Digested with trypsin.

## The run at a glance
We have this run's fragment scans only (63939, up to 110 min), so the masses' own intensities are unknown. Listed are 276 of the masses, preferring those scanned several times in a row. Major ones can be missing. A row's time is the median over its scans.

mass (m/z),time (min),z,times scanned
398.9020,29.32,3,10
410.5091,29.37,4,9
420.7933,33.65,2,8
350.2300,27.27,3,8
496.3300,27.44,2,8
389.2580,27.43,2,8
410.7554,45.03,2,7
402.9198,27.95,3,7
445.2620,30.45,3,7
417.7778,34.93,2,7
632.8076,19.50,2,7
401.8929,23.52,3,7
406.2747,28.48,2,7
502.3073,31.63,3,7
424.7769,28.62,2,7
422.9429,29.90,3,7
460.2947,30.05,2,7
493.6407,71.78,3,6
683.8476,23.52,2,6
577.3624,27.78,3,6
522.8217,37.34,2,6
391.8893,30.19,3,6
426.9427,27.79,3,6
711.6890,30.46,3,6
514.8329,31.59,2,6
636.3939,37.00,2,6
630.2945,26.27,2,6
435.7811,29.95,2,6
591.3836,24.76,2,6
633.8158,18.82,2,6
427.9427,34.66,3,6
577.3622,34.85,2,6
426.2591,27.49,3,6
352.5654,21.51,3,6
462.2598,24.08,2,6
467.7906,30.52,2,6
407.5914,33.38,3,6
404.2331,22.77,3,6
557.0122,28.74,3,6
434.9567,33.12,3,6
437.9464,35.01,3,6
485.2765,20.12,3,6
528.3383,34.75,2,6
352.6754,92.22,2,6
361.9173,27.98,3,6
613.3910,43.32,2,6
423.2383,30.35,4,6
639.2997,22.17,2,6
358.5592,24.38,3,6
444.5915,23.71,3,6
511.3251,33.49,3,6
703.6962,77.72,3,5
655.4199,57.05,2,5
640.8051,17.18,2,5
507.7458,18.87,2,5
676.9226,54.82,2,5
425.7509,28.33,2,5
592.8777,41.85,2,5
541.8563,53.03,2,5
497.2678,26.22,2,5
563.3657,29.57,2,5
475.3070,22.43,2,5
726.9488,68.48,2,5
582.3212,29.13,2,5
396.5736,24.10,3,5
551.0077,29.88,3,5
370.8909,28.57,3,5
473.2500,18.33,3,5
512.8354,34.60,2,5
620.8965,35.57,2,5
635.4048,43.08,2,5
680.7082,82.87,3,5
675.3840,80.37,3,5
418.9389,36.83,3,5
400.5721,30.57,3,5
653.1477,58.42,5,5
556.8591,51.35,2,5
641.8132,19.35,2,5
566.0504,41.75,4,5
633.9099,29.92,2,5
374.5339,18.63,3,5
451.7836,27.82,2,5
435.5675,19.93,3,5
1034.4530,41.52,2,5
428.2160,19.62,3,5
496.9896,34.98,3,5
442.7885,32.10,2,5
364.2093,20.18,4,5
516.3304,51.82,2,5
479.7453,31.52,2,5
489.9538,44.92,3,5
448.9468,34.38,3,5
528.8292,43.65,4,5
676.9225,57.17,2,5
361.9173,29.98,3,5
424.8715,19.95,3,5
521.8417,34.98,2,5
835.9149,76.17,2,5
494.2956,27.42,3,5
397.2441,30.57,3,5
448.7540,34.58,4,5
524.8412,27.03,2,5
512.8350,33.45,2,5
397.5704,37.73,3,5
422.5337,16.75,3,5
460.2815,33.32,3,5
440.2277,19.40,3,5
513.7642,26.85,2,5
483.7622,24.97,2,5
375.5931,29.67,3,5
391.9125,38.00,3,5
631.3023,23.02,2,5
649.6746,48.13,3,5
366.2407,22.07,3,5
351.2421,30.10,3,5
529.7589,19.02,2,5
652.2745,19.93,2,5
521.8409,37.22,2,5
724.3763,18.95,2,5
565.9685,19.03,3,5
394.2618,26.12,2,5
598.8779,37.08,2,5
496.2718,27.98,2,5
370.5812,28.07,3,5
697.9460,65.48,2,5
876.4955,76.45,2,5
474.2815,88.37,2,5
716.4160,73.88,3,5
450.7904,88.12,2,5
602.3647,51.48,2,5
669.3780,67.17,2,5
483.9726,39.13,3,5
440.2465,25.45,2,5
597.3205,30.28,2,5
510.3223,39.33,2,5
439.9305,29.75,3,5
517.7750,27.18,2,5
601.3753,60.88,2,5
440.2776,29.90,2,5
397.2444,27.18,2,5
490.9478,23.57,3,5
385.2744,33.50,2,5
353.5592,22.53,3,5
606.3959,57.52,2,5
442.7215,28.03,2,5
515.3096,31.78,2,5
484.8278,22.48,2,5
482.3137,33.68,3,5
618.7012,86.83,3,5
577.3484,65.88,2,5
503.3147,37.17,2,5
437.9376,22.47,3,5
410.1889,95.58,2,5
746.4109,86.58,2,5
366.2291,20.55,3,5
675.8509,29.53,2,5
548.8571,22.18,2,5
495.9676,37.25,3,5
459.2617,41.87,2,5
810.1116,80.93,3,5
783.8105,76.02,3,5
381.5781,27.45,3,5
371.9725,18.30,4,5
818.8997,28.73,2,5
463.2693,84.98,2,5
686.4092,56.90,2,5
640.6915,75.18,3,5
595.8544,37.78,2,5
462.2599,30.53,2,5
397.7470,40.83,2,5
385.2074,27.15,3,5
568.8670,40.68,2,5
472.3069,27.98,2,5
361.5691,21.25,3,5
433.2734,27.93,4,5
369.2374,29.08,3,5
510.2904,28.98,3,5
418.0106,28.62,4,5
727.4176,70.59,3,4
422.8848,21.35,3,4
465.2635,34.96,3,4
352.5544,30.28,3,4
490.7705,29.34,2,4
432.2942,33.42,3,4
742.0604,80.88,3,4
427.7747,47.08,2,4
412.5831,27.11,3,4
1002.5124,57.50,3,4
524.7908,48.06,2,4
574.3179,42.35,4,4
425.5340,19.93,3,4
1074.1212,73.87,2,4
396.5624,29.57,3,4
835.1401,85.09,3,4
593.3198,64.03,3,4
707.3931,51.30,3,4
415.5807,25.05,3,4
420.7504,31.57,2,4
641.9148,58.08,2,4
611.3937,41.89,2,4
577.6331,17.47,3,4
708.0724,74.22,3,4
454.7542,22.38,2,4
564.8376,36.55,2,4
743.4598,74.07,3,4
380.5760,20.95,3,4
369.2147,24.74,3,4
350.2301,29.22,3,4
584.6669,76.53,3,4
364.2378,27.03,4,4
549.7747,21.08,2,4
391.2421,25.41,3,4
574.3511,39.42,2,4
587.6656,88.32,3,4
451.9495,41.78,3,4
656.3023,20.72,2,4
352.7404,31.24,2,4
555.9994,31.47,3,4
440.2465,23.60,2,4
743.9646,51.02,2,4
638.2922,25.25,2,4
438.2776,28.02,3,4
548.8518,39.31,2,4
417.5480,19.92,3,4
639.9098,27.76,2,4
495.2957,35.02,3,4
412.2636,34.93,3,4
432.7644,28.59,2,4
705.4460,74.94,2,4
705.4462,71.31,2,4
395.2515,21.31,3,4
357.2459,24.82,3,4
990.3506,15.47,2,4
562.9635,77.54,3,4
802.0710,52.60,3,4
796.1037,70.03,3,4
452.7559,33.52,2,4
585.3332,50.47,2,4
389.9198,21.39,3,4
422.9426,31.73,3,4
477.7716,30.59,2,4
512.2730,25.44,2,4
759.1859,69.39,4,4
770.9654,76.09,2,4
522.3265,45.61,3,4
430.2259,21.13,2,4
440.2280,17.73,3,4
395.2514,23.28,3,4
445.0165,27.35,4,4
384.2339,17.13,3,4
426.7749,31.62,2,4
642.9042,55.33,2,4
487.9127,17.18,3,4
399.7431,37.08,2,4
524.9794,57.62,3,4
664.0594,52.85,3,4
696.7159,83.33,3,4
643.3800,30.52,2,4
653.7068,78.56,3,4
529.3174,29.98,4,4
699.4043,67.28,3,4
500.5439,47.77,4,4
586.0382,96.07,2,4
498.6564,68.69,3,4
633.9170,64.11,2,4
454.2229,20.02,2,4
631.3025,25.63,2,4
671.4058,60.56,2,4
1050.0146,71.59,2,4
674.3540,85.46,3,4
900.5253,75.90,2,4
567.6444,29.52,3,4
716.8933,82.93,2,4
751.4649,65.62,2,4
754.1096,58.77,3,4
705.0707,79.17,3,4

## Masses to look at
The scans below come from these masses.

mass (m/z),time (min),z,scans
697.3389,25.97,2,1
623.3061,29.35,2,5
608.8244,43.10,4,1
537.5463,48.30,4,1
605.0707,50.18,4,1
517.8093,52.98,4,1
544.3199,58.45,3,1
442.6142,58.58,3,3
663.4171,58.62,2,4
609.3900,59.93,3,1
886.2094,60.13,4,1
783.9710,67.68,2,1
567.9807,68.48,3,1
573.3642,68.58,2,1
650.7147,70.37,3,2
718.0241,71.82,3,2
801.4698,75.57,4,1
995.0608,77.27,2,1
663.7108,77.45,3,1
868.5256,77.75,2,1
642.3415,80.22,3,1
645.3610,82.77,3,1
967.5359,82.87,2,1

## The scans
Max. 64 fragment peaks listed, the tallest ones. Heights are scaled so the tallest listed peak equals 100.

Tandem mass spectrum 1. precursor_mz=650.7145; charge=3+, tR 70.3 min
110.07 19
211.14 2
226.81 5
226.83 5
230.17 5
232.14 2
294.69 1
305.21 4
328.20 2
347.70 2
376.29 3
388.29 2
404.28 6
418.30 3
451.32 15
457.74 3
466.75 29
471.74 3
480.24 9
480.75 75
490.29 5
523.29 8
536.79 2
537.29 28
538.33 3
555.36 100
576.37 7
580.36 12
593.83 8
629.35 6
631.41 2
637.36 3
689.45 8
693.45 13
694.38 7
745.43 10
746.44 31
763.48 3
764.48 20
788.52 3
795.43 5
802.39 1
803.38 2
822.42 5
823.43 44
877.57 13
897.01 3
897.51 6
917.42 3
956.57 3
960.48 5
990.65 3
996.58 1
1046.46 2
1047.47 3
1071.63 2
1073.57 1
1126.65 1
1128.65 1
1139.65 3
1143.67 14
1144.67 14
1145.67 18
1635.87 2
Peak assignments:
* 451.32 = y_1 +K[+304.2071]
* 580.36 = y_2 +E
* 693.45 = y_3 +L
* 764.48 = y_4 +A
* 877.57 = y_5 +I
* 990.65 = y_6 +L
* 490.29 = b_2 +[+304.2071]-GQ
* 637.36 = b_3 +F
* 694.38 = b_4 +G
* 823.43 = b_5 +E
* 960.48 = b_6 +H
* 480.75 = b_6 2+
* 1073.57 = b_7 +L
* 537.29 = b_7 2+
* 593.83 = b_8 2+ +I
* 629.35 = b_9 2+ +A
* 471.74 = b_6-H2O 2+
* 795.43 = a_5
* 110.07 = immonium H
* 305.21 = cleaved tag
Assignment: [+304.2071]-GQFGEHLIALEK[+304.2071] [0.99]
Likely interfering peptide: [+304.2071]-VGGIDPLIGR (2+), giving y_2 232.14, y_5 555.36, b_4 631.41, b_5 746.44, y_9 897.51, b_7 956.57

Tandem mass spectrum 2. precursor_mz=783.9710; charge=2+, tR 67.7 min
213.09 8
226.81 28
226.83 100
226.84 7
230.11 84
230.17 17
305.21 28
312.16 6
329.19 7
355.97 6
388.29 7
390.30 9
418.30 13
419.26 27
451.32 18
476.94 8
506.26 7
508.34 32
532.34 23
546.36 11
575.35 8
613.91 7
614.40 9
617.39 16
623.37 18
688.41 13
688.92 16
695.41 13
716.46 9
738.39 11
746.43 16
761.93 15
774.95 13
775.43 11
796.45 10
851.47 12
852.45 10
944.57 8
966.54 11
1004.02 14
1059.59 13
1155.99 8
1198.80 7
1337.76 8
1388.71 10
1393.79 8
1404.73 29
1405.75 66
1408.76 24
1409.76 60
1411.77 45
Peak assignments:
* 451.32 = y_1 +K[+304.2071]
* 508.34 = y_2 +G
* 623.37 = y_3 +N[+0.9840]
* 738.39 = y_4 +D
* 418.30 = b_1 +[+304.2071]-L
* 546.36 = b_2 +Q
* 617.39 = b_3 +A
* 716.46 = b_4 +V
* 944.57 = b_6 +LD
* 1059.59 = b_7 +N[+0.9840]
* 390.30 = a_1
* 305.21 = cleaved tag
Assignment: [+304.2071]-LQAVLDN[+0.9840]GK[+304.2071] [0.99]

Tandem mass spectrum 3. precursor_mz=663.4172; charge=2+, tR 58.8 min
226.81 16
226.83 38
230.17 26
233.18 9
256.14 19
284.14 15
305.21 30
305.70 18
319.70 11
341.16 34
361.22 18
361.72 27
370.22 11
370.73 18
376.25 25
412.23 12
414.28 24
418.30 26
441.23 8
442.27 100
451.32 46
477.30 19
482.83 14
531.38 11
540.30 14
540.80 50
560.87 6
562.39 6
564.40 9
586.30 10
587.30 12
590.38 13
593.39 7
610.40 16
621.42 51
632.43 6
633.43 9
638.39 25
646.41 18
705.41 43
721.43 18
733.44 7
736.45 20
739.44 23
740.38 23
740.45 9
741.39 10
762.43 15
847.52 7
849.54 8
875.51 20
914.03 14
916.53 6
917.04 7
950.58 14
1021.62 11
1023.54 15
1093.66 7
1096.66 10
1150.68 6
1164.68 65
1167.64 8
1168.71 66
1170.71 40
Peak assignments:
* 451.32 = y_1 +K[+304.2071]
* 564.40 = y_2 +L
* 621.42 = y_3 +G
* 736.45 = y_4 +D
* 849.54 = y_5 +I
* 950.58 = y_6 +T
* 376.25 = b_1 +[+304.2071]-A
* 477.30 = b_2 +T
* 590.38 = b_3 +I
* 705.41 = b_4 +D
* 762.43 = b_5 +G
* 875.51 = b_6 +L
* 562.39 = a_3
* 847.52 = a_6
* 305.21 = cleaved tag
Assignment: [+304.2071]-ATIDGLK[+304.2071] [0.99]

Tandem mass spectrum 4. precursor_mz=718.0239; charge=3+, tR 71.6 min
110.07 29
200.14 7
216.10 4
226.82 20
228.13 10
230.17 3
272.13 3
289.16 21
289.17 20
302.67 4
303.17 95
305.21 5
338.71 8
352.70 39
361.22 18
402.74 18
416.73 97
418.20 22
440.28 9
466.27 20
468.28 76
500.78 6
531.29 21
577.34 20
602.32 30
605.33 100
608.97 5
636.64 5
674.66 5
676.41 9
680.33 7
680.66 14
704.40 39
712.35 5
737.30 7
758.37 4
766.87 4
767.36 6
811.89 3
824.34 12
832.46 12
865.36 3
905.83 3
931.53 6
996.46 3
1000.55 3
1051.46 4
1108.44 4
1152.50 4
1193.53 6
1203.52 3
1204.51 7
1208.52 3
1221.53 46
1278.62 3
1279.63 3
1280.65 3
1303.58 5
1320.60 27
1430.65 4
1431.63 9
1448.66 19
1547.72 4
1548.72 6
Peak assignments:
* 1320.60 = y_10
* 1448.66 = y_11 +Q
* 1547.72 = y_12 +V
* 605.33 = b_2 +[+304.2071]-NW
* 704.40 = b_3 +V
* 832.46 = b_4 +Q
* 1303.58 = y_10-NH3
* 1430.65 = y_11-H2O
* 1431.63 = y_11-NH3
* 577.34 = a_2
* 676.41 = a_3
* 712.35 = precursor-NH3 3+
* 110.07 = immonium H
* 305.21 = cleaved tag
* 1548.72 = y_12 13C
Assignment: [+304.2071]-NWVQYDNEHWSLTR [0.30]; alternatively something else [0.70]

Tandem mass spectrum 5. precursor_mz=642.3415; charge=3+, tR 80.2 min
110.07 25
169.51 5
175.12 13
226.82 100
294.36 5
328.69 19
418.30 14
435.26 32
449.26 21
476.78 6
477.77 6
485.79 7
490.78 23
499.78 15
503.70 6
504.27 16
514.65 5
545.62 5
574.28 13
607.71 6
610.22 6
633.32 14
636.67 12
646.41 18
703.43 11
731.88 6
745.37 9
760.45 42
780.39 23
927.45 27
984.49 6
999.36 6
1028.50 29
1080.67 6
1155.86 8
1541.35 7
Peak assignments:
* 175.12 = y_1 +R
* 504.27 = y_4 +SIE
* 633.32 = y_5 +E
* 780.39 = y_6 +F
* 927.45 = y_7 +F
* 1028.50 = y_8 +T
* 418.30 = b_1 +[+304.2071]-I
* 646.41 = b_3 +LD
* 703.43 = b_4 +G
* 760.45 = b_5 +G
* 449.26 = b_6 2+ +H
* 499.78 = b_7 2+ +T
* 574.28 = y_9-H2O 2+
* 490.78 = b_7-H2O 2+
* 636.67 = precursor-NH3 3+
* 110.07 = immonium H
Assignment: [+304.2071]-ILDGGHTFFESIER [0.99]

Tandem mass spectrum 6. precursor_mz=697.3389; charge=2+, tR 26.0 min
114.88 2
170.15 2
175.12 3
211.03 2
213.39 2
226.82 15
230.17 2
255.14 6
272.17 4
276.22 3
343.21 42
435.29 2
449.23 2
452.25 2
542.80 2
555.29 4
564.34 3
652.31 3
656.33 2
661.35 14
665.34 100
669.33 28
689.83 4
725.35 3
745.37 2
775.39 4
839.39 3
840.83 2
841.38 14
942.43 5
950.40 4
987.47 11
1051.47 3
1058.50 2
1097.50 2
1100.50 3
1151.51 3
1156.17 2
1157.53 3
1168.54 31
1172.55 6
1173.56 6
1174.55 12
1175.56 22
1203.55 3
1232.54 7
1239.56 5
Peak assignments:
* 175.12 = y_1 +R
* 272.17 = y_2 +P
* 343.21 = y_3 +A
* 555.29 = y_5 +PD
* 669.33 = y_6 +N
* 841.38 = y_8 +GD
* 942.43 = y_9 +T
* 452.25 = b_1 +[+304.2071]-M[+15.9949]
* 725.35 = b_4 +TGD
* 839.39 = b_5 +N
* 1051.47 = b_7 +PD
* 255.14 = y_2-NH3
* 652.31 = y_6-NH3
* 661.35 = b_4-CH4SO
* 775.39 = b_5-CH4SO
* 987.47 = b_7-CH4SO
* 1058.50 = b_8-CH4SO
* 665.34 = precursor-CH4SO 2+
Assignment: [+304.2071]-M[+15.9949]TGDNPDAPR [0.99]

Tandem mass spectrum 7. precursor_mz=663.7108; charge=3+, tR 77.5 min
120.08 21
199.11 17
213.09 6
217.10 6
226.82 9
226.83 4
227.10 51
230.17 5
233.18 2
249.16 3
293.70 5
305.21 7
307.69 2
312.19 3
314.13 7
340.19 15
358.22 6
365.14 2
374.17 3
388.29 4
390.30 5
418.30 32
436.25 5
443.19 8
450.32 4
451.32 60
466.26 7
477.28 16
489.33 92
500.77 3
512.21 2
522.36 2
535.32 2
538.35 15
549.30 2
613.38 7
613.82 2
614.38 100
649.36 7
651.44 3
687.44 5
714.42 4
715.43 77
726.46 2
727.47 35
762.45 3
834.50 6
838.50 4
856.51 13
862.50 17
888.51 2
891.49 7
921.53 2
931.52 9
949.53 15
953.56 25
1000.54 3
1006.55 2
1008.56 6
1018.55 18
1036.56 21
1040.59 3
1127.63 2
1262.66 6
Peak assignments:
* 451.32 = y_1 +K[+304.2071]
* 614.38 = y_2 +Y
* 307.69 = y_2 2+
* 727.47 = y_3 +I
* 856.51 = y_4 +E
* 953.56 = y_5 +P
* 477.28 = y_5 2+
* 1040.59 = y_6 +S
* 1127.63 = y_7 +S
* 418.30 = b_1 +[+304.2071]-L
* 489.33 = b_2 +A
* 715.43 = b_4 +PE
* 862.50 = b_5 +F
* 949.53 = b_6 +S
* 1036.56 = b_7 +S
* 1262.66 = b_9 +PE
* 838.50 = y_4-H2O
* 931.52 = b_6-H2O
* 1018.55 = b_7-H2O
* 390.30 = a_1
* 687.44 = a_4
* 834.50 = a_5
* 921.53 = a_6
* 1008.56 = a_7
* 199.11 = internal PE-CO
* 227.10 = internal PE
* 314.13 = internal SPE
* 340.19 = internal PEI
* 374.17 = internal PEF
* 120.08 = immonium F
* 305.21 = cleaved tag
Assignment: [+304.2071]-LAPEFSSPEIYK[+304.2071] [0.99]

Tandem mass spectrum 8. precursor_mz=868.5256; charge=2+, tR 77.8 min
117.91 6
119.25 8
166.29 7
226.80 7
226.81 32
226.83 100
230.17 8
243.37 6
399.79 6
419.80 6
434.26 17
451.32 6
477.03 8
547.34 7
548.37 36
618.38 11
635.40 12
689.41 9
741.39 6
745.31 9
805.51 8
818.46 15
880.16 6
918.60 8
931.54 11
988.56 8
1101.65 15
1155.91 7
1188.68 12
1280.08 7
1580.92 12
Peak assignments:
* 451.32 = y_1 +K[+304.2071]
* 548.37 = y_2 +P
* 635.40 = y_3 +S
* 805.51 = y_5 +GL
* 918.60 = y_6 +L
* 434.26 = b_1 +[+304.2071]-E
* 547.34 = b_2 +I
* 618.38 = b_3 +A
* 689.41 = b_4 +A
* 818.46 = b_5 +E
* 931.54 = b_6 +L
* 988.56 = b_7 +G
* 1101.65 = b_8 +L
* 1188.68 = b_9 +S
Assignment: [+304.2071]-EIAAELGLSPK[+304.2071] [0.99]

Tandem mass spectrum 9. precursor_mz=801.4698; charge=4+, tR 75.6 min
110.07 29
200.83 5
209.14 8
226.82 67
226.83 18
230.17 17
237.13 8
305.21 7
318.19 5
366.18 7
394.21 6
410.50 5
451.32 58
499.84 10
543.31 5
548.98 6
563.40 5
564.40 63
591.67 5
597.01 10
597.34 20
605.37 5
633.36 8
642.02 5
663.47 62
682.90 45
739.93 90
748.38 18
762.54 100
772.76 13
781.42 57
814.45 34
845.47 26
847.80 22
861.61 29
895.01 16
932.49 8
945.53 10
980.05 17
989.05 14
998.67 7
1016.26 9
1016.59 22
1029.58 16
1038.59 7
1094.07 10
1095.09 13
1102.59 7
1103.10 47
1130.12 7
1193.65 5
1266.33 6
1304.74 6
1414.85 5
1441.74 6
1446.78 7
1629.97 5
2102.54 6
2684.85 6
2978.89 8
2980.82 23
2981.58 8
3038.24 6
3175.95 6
Peak assignments:
* 451.32 = y_1 +K[+304.2071]
* 564.40 = y_2 +L
* 663.47 = y_3 +V
* 762.54 = y_4 +V
* 861.61 = y_5 +V
* 998.67 = y_6 +H
* 499.84 = y_6 2+
* 1414.85 = y_10
* 633.36 = b_3 +[+304.2071]-NVD
* 748.38 = b_4 +D
* 932.49 = b_6 +AL
* 682.90 = b_7 2+ +K[+304.2071]
* 739.93 = b_8 2+ +N
* 845.47 = b_10 2+ +PN
* 895.01 = b_11 2+ +V
* 945.53 = b_12 2+ +T
* 989.05 = b_13 2+ +S
* 1038.59 = b_14 2+ +V
* 1103.10 = b_15 2+ +E
* 781.42 = b_16 3+ +H
* 814.45 = b_17 3+ +V
* 980.05 = b_13-H2O 2+
* 1029.58 = b_14-H2O 2+
* 209.14 = internal HV-CO
* 237.13 = internal HV
* 366.18 = internal VEH
* 110.07 = immonium H
* 305.21 = cleaved tag
Assignment: [+304.2071]-NVDDALK[+304.2071]NPNVTSVEHVVVLK[+304.2071] [0.99]

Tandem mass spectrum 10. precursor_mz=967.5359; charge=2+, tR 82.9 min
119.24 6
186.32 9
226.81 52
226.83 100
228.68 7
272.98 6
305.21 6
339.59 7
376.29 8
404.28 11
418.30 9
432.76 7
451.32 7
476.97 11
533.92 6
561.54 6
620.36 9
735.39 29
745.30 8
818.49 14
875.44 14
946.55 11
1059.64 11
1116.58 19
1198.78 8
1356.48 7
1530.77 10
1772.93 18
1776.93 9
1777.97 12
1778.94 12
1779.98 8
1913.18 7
Peak assignments:
* 875.44 = y_7
* 1116.58 = y_9 +QI
* 404.28 = b_1 +[+304.2071]-V
* 818.49 = b_5
* 946.55 = b_6 +Q
* 1059.64 = b_7 +I
* 376.29 = a_1
* 305.21 = cleaved tag
Assignment: [+304.2071]-VSVLDQIPNVNFER [0.90]

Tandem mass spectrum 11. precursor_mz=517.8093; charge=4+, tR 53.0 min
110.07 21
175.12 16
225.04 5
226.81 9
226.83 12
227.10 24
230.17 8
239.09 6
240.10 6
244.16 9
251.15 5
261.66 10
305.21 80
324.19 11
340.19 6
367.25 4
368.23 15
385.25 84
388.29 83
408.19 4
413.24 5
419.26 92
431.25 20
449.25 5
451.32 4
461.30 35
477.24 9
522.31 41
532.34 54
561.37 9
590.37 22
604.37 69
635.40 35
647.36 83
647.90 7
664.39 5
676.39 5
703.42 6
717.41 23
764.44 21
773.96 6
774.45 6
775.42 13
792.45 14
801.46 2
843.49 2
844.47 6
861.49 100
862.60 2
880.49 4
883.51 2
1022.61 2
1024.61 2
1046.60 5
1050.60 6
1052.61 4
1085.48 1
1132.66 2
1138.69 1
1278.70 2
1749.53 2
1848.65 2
Peak assignments:
* 175.12 = y_1 +R
* 385.25 = y_3 +PL
* 522.31 = y_4 +H
* 261.66 = y_4 2+
* 635.40 = y_5 +I
* 764.44 = y_6 +E
* 861.49 = y_7 +P
* 431.25 = y_7 2+
* 419.26 = b_1 +[+304.2071]-N
* 532.34 = b_2 +L
* 647.36 = b_3 +D
* 775.42 = b_4 +Q
* 604.37 = b_5 2+ +K[+304.2071]
* 717.41 = b_7 2+ +PE
* 773.96 = b_8 2+ +I
* 367.25 = y_3-H2O
* 368.23 = y_3-NH3
* 843.49 = y_7-H2O
* 844.47 = y_7-NH3
* 227.10 = internal PE
* 251.15 = internal IH
* 340.19 = internal PEI
* 477.24 = internal PEIH
* 561.37 = internal QK[+304.2071]
* 676.39 = internal DQK[+304.2071]
* 110.07 = immonium H
* 305.21 = cleaved tag
* 774.45 = b_8 2+ 13C
Assignment: [+304.2071]-NLDQK[+304.2071]PEIHPLR [0.99]

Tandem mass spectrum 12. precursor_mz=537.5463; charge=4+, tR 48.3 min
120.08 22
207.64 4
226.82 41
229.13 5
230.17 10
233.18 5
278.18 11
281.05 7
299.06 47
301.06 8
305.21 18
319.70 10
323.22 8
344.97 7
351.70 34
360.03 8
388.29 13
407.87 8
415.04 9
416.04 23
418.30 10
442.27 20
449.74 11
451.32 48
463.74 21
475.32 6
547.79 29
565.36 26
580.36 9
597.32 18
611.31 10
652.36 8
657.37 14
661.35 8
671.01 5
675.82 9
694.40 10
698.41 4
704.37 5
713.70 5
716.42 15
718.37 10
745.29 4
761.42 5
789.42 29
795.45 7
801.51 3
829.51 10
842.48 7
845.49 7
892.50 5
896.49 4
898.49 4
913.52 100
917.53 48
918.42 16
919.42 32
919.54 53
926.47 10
Peak assignments:
* 451.32 = y_1 +K[+304.2071]
* 565.36 = y_2 +N
* 652.36 = b_3 +[+304.2071]-EFA
* 789.42 = b_4 +H
* 926.47 = b_5 +H
* 463.74 = b_5 2+
* 547.79 = b_7 2+ +PA
* 597.32 = b_8 2+ +V
* 661.35 = b_9 2+ +Q
* 718.37 = b_10 2+ +N
* 761.42 = a_4
* 120.08 = immonium F
* 305.21 = cleaved tag
Assignment: [+304.2071]-EFAHHPAVQNFNK[+304.2071] [0.99]

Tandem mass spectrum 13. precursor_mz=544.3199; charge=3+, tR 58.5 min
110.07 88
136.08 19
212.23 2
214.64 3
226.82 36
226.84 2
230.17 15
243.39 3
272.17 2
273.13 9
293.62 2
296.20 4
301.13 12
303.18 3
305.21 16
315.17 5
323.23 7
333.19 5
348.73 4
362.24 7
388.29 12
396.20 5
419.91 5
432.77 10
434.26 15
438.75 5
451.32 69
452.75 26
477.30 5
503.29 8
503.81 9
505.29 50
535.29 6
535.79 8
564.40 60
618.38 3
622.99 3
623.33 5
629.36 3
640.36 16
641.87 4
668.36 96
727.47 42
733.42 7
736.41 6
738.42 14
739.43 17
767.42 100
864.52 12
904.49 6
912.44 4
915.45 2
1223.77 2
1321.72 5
Peak assignments:
* 451.32 = y_1 +K[+304.2071]
* 564.40 = y_2 +L
* 727.47 = y_3 +Y
* 864.52 = y_4 +H
* 432.77 = y_4 2+
* 434.26 = b_1 +[+304.2071]-E
* 505.29 = b_2 +A
* 668.36 = b_3 +Y
* 767.42 = b_4 +V
* 904.49 = b_5 +H
* 452.75 = b_5 2+
* 477.30 = a_2
* 640.36 = a_3
* 739.43 = a_4
* 273.13 = internal HY-CO
* 301.13 = internal HY
* 110.07 = immonium H
* 136.08 = immonium Y
* 305.21 = cleaved tag
Assignment: [+304.2071]-EAYVHYLK[+304.2071] [0.98]

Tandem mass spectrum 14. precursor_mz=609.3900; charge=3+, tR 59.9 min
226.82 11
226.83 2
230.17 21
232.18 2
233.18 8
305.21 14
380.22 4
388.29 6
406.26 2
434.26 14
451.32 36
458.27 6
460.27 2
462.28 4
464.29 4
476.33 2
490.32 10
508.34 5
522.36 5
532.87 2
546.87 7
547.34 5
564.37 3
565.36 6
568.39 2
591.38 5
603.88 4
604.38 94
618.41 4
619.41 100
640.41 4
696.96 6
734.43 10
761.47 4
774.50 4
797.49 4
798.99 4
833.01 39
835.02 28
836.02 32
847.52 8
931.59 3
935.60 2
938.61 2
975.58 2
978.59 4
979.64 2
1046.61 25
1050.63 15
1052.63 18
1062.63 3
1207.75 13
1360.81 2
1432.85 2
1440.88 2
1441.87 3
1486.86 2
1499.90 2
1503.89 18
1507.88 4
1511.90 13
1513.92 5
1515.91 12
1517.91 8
Peak assignments:
* 451.32 = y_1 +K[+304.2071]
* 522.36 = y_2 +A
* 619.41 = y_3 +P
* 734.43 = y_4 +D
* 847.52 = y_5 +L
* 640.41 = y_6 2+ +K[+304.2071]
* 696.96 = y_7 2+ +L
* 434.26 = b_1 +[+304.2071]-E
* 547.34 = b_2 +L
* 979.64 = b_3 +K[+304.2071]
* 490.32 = b_3 2+
* 546.87 = b_4 2+ +L
* 1207.75 = b_5 +D
* 604.38 = b_5 2+
* 406.26 = a_1
* 774.50 = internal LK[+304.2071]LD
* 305.21 = cleaved tag
Assignment: [+304.2071]-ELK[+304.2071]LDPAK[+304.2071] [0.99]

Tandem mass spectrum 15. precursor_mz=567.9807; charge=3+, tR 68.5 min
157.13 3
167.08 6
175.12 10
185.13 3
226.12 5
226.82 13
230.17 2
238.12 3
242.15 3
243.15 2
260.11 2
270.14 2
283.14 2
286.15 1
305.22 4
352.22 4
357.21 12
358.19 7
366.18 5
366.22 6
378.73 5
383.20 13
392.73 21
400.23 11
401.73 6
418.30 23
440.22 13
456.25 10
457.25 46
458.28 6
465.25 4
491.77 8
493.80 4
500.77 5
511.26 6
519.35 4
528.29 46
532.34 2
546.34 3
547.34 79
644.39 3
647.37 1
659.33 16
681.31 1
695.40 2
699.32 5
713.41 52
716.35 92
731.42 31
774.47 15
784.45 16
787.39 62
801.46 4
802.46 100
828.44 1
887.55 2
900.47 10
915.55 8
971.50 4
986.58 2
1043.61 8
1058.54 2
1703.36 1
Peak assignments:
* 175.12 = y_1 +R
* 400.23 = y_3 +PQ
* 457.25 = y_4 +G
* 528.29 = y_5 +A
* 659.33 = y_6 +M
* 716.35 = y_7 +G
* 787.39 = y_8 +A
* 900.47 = y_9 +L
* 971.50 = y_10 +A
* 1058.54 = y_11 +S
* 418.30 = b_1 +[+304.2071]-L
* 547.34 = b_2 +E
* 644.39 = b_3 +P
* 731.42 = b_4 +S
* 802.46 = b_5 +A
* 915.55 = b_6 +L
* 986.58 = b_7 +A
* 1043.61 = b_8 +G
* 286.15 = y_2-NH3
* 383.20 = y_3-NH3
* 440.22 = y_4-NH3
* 511.26 = y_5-NH3
* 699.32 = y_7-NH3
* 713.41 = b_4-H2O
* 784.45 = b_5-H2O
* 519.35 = a_2
* 774.47 = a_5
* 887.55 = a_6
* 157.13 = internal AL-CO
* 185.13 = internal AL
* 226.12 = internal PQ
* 242.15 = internal LAG
* 260.11 = internal AGM
* 283.14 = internal GPQ
* 305.22 = cleaved tag
Assignment: [+304.2071]-LEPSALAGMAGPQR [0.99]

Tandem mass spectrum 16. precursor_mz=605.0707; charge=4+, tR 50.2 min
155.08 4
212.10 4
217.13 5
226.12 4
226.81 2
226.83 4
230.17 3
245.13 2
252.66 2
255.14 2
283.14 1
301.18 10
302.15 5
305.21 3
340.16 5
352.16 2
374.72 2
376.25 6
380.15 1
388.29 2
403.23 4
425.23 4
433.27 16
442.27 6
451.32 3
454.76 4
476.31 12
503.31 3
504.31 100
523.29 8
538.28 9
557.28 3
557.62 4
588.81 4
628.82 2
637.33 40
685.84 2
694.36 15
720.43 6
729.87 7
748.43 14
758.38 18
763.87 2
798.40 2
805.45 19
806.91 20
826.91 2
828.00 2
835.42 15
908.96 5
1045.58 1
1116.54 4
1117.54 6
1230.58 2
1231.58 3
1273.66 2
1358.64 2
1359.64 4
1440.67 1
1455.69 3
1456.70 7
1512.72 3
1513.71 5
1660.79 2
Peak assignments:
* 451.32 = y_1 +K[+304.2071]
* 454.76 = y_5 2+
* 523.29 = y_6 2+ +H
* 588.81 = y_7 2+ +M
* 1273.66 = y_8 +P
* 637.33 = y_8 2+
* 425.23 = y_8 3+
* 694.36 = y_9 2+ +N
* 729.87 = y_10 2+ +A
* 758.38 = y_11 2+ +G
* 806.91 = y_12 2+ +P
* 538.28 = y_12 3+
* 835.42 = y_13 2+ +G
* 557.28 = y_13 3+
* 908.96 = y_14 2+ +F
* 376.25 = b_1 +[+304.2071]-A
* 433.27 = b_2 +G
* 504.31 = b_3 +A
* 748.43 = b_5 +PF
* 805.45 = b_6 +G
* 628.82 = y_8-NH3 2+
* 685.84 = y_9-NH3 2+
* 798.40 = y_12-NH3 2+
* 826.91 = y_13-NH3 2+
* 476.31 = a_3
* 720.43 = a_5
* 155.08 = internal GP
* 212.10 = internal NP
* 217.13 = internal PF-CO
* 226.12 = internal GAP
* 245.13 = internal PF
* 283.14 = internal ANP
* 302.15 = internal PFG
* 340.16 = internal PGAN
* 305.21 = cleaved tag
* 557.62 = y_13 3+ 13C
Assignment: [+304.2071]-AGAPFGPGANPMHGRDQ[+0.9840]K[+304.2071] [0.90]

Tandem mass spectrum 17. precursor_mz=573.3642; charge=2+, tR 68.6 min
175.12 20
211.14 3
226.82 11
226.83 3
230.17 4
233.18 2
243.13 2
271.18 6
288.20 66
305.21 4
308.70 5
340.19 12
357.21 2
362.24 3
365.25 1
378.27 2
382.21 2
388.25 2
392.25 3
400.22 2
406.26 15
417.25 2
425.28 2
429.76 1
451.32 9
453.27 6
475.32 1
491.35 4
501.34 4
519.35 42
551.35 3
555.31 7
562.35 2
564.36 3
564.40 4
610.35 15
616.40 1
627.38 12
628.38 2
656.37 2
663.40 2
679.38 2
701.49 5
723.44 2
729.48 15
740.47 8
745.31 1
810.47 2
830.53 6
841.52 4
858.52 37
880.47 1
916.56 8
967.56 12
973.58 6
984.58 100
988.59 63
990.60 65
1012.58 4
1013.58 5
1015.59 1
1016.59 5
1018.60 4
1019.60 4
Peak assignments:
* 175.12 = y_1 +R
* 288.20 = y_2 +I
* 417.25 = y_3 +E
* 627.38 = y_5 +PL
* 740.47 = y_6 +L
* 406.26 = b_1 +[+304.2071]-T
* 519.35 = b_2 +L
* 616.40 = b_3 +P
* 729.48 = b_4 +L
* 858.52 = b_5 +E
* 271.18 = y_2-NH3
* 400.22 = y_3-NH3
* 610.35 = y_5-NH3
* 723.44 = y_6-NH3
* 501.34 = b_2-H2O
* 378.27 = a_1
* 491.35 = a_2
* 701.49 = a_4
* 830.53 = a_5
* 564.36 = precursor-H2O 2+
* 340.19 = internal PLE
* 453.27 = internal LPLE
* 305.21 = cleaved tag
Assignment: [+304.2071]-TLPLEIR [0.75]; alternatively [+304.2071]-TIPLEIR [0.25]

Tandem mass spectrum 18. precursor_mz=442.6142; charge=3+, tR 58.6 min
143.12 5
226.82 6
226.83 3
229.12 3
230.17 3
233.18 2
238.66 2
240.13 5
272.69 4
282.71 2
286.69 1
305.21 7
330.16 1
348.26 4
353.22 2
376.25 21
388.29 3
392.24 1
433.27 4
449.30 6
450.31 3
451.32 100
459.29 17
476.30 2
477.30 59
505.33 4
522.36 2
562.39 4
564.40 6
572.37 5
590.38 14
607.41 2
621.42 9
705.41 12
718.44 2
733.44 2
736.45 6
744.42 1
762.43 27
Same neutral mass as scan 3, at another charge and at about the same time. Shared peaks include that scan's b_2, b_3, b_4, b_5, y_1, y_2, y_3 and y_4.
Peak assignments:
* 451.32 = y_1 +K[+304.2071]
* 564.40 = y_2 +L
* 282.71 = y_2 2+
* 621.42 = y_3 +G
* 736.45 = y_4 +D
* 376.25 = b_1 +[+304.2071]-A
* 477.30 = b_2 +T
* 590.38 = b_3 +I
* 705.41 = b_4 +D
* 762.43 = b_5 +G
* 718.44 = y_4-H2O
* 459.29 = b_2-H2O
* 572.37 = b_3-H2O
* 744.42 = b_5-H2O
* 348.26 = a_1
* 449.30 = a_2
* 562.39 = a_3
* 229.12 = internal ID
* 330.16 = internal TID
* 305.21 = cleaved tag
Assignment: [+304.2071]-ATIDGLK[+304.2071] [0.99]

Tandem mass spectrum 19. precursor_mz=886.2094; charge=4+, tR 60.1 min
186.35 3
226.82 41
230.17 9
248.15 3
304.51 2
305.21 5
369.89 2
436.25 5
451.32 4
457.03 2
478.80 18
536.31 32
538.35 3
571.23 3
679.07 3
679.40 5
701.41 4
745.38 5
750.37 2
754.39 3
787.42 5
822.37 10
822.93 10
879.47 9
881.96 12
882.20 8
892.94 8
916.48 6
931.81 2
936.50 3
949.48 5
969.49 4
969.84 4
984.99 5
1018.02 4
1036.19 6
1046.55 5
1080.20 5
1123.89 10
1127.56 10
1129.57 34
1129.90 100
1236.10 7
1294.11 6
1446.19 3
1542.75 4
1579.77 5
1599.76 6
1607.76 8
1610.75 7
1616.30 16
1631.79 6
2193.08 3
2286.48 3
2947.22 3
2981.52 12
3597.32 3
Peak assignments:
* 451.32 = y_1 +K[+304.2071]
* 538.35 = y_2 +S
* 701.41 = y_3 +Y
* 478.80 = y_5 2+ +RV
* 536.31 = y_6 2+ +D
* 754.39 = y_10 2+
* 892.94 = y_12 2+ +NY
* 949.48 = y_13 2+ +I
* 984.99 = y_14 2+ +A
* 969.49 = y_20 3+
* 1036.19 = y_22 3+ +AE
* 436.25 = b_1 +[+304.2071]-M
* 750.37 = b_4 +AEN
* 787.42 = b_9 2+
* 822.93 = b_10 2+ +A
* 879.47 = b_11 2+ +I
* 936.50 = b_12 2+ +N
* 1018.02 = b_13 2+ +Y
* 1046.55 = b_14 2+ +G
* 1236.10 = b_17 2+ +YTD
* 745.38 = y_10-H2O 2+
* 881.96 = precursor-NH3 4+
* 305.21 = cleaved tag
* 882.20 = precursor-NH3 4+ 13C
Assignment: [+304.2071]-MAENNGGYK[+304.2071]AINYGYTDDRVYSK[+304.2071] [0.99]

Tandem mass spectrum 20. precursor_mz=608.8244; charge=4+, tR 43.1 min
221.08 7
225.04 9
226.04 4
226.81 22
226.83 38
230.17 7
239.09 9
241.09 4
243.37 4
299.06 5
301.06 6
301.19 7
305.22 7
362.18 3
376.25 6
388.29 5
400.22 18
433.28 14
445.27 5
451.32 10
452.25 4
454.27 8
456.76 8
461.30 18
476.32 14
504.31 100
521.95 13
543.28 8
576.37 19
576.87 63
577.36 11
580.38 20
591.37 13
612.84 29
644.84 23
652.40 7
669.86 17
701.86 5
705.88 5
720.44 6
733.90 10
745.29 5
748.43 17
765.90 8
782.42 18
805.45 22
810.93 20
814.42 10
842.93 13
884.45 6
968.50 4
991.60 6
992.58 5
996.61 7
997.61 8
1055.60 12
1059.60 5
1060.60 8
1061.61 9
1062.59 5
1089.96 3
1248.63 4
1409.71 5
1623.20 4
Relative to scan 16, this peptide measures about 15.01 Da heavier. The peaks in common include scan 16's b_1, b_2, b_3, b_5, b_6 and y_1. Shifted by that mass, divided by the ion's charge: that scan's y_8 2+ to 644.84, y_9 2+ to 701.86, y_11 2+ to 765.90, y_12 2+ to 814.42, y_12 3+ to 543.28.
Peak assignments:
* 451.32 = y_1 +K[+304.2071]
* 454.27 = y_5 2+
* 644.84 = y_8 2+ +PM[+15.9949]H
* 701.86 = y_9 2+ +N
* 765.90 = y_11 2+ +GA
* 814.42 = y_12 2+ +P
* 543.28 = y_12 3+
* 842.93 = y_13 2+ +G
* 376.25 = b_1 +[+304.2071]-A
* 433.28 = b_2 +G
* 504.31 = b_3 +A
* 748.43 = b_5 +PF
* 805.45 = b_6 +G
* 612.84 = y_8-CH4SO 2+
* 669.86 = y_9-CH4SO 2+
* 733.90 = y_11-CH4SO 2+
* 782.42 = y_12-CH4SO 2+
* 810.93 = y_13-CH4SO 2+
* 476.32 = a_3
* 720.44 = a_5
* 305.22 = cleaved tag
Assignment: [+304.2071]-AGAPFGPGANPM[+15.9949]HGRDQK[+304.2071] [0.99]

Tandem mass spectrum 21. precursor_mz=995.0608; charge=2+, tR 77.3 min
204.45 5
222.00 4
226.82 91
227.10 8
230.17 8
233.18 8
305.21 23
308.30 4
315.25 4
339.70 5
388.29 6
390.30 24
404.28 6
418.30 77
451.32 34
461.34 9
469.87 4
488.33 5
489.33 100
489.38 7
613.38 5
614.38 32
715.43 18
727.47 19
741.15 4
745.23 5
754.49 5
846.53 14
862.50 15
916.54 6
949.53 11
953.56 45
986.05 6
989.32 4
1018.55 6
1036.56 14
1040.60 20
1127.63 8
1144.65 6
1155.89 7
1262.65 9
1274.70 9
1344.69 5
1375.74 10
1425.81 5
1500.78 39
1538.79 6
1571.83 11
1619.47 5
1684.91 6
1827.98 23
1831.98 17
The same neutral mass as scan 7, at another charge and at about the same time. Recurring here: that scan's b_7, b_9, y_1, y_2, y_3, y_5, y_6 and y_7.
Peak assignments:
* 451.32 = y_1 +K[+304.2071]
* 614.38 = y_2 +Y
* 727.47 = y_3 +I
* 953.56 = y_5 +PE
* 1040.60 = y_6 +S
* 1127.63 = y_7 +S
* 1274.70 = y_8 +F
* 1500.78 = y_10 +PE
* 1571.83 = y_11 +A
* 418.30 = b_1 +[+304.2071]-L
* 489.33 = b_2 +A
* 715.43 = b_4 +PE
* 862.50 = b_5 +F
* 949.53 = b_6 +S
* 1036.56 = b_7 +S
* 1262.65 = b_9 +PE
* 1375.74 = b_10 +I
* 1538.79 = b_11 +Y
* 1018.55 = b_7-H2O
* 390.30 = a_1
* 461.34 = a_2
* 986.05 = precursor-H2O 2+
* 227.10 = internal PE
* 305.21 = cleaved tag
Assignment: [+304.2071]-LAPEFSSPEIYK[+304.2071] [0.99]

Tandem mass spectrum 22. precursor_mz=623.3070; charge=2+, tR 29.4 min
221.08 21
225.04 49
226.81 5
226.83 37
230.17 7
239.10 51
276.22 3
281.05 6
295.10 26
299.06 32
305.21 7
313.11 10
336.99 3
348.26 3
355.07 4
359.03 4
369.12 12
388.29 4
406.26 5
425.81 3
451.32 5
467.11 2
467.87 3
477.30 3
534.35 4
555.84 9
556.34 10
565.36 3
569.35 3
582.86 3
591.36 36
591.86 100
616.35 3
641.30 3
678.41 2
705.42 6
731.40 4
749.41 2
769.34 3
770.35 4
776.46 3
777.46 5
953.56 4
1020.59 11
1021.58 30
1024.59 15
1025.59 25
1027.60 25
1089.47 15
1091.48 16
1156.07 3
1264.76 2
Peak assignments: none made
Assignment: unassigned

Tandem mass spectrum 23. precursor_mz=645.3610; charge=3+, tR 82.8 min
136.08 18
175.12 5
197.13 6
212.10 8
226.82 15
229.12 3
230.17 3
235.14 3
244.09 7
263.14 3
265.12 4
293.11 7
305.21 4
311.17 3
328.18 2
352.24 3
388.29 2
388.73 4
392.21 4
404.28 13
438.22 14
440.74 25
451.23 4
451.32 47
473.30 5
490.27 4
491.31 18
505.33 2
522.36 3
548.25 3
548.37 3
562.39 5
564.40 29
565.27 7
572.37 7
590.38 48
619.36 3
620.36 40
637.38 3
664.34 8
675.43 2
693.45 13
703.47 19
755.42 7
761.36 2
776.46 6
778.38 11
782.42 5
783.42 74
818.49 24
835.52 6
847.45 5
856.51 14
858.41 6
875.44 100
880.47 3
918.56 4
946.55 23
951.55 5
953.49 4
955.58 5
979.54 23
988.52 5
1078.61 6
The same neutral mass as scan 10, in a different charge state and at about the same time. The peaks in common include that scan's b_1, b_5, b_6 and y_7.
Peak assignments:
* 175.12 = y_1 +R
* 451.23 = y_3 +FE
* 565.27 = y_4 +N
* 664.34 = y_5 +V
* 778.38 = y_6 +N
* 875.44 = y_7 +P
* 438.22 = y_7 2+
* 988.52 = y_8 +I
* 404.28 = b_1 +[+304.2071]-V
* 491.31 = b_2 +S
* 590.38 = b_3 +V
* 703.47 = b_4 +L
* 818.49 = b_5 +D
* 946.55 = b_6 +Q
* 548.25 = y_4-NH3
* 761.36 = y_6-NH3
* 858.41 = y_7-NH3
* 473.30 = b_2-H2O
* 572.37 = b_3-H2O
* 562.39 = a_3
* 918.56 = a_6
* 212.10 = internal PN
* 229.12 = internal LD
* 244.09 = internal DQ
* 311.17 = internal PNV
* 328.18 = internal VLD
* 305.21 = cleaved tag
Assignment: [+304.2071]-VSVLDQIPNVNFER [0.99]
Likely interfering peptide: [+304.2071]-SLDYPVVYELK[+304.2071] (3+), giving y_1 451.32, b_2 505.33, y_2 564.40, b_3 620.36, y_3 693.45, b_4 783.42, y_4 856.51, b_5 880.47, y_5 955.58, b_6 979.54, b_7 1078.61

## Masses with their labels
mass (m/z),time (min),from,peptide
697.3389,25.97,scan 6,[+304.2071]-M[+15.9949]TGDNPDAPR
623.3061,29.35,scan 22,no label
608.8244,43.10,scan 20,[+304.2071]-AGAPFGPGANPM[+15.9949]HGRDQK[+304.2071]
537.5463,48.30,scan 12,[+304.2071]-EFAHHPAVQNFNK[+304.2071]
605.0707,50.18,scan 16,[+304.2071]-AGAPFGPGANPMHGRDQ[+0.9840]K[+304.2071]
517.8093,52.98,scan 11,[+304.2071]-NLDQK[+304.2071]PEIHPLR
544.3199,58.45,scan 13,[+304.2071]-EAYVHYLK[+304.2071]
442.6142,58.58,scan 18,[+304.2071]-ATIDGLK[+304.2071]
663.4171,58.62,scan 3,[+304.2071]-ATIDGLK[+304.2071]
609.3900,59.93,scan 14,[+304.2071]-ELK[+304.2071]LDPAK[+304.2071]
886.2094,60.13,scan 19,[+304.2071]-MAENNGGYK[+304.2071]AINYGYTDDRVYSK[+304.2071]
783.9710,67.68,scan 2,[+304.2071]-LQAVLDN[+0.9840]GK[+304.2071]
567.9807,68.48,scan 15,[+304.2071]-LEPSALAGMAGPQR
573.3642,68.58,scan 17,[+304.2071]-TLPLEIR (I or L uncertain)
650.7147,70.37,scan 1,[+304.2071]-GQFGEHLIALEK[+304.2071]
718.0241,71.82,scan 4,[+304.2071]-NWVQYDNEHWSLTR (only a guess)
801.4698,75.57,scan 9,[+304.2071]-NVDDALK[+304.2071]NPNVTSVEHVVVLK[+304.2071]
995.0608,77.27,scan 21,[+304.2071]-LAPEFSSPEIYK[+304.2071]
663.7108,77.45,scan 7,[+304.2071]-LAPEFSSPEIYK[+304.2071]
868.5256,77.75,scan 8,[+304.2071]-EIAAELGLSPK[+304.2071]
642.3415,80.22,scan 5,[+304.2071]-ILDGGHTFFESIER
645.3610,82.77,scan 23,[+304.2071]-VSVLDQIPNVNFER
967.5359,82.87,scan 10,[+304.2071]-VSVLDQIPNVNFER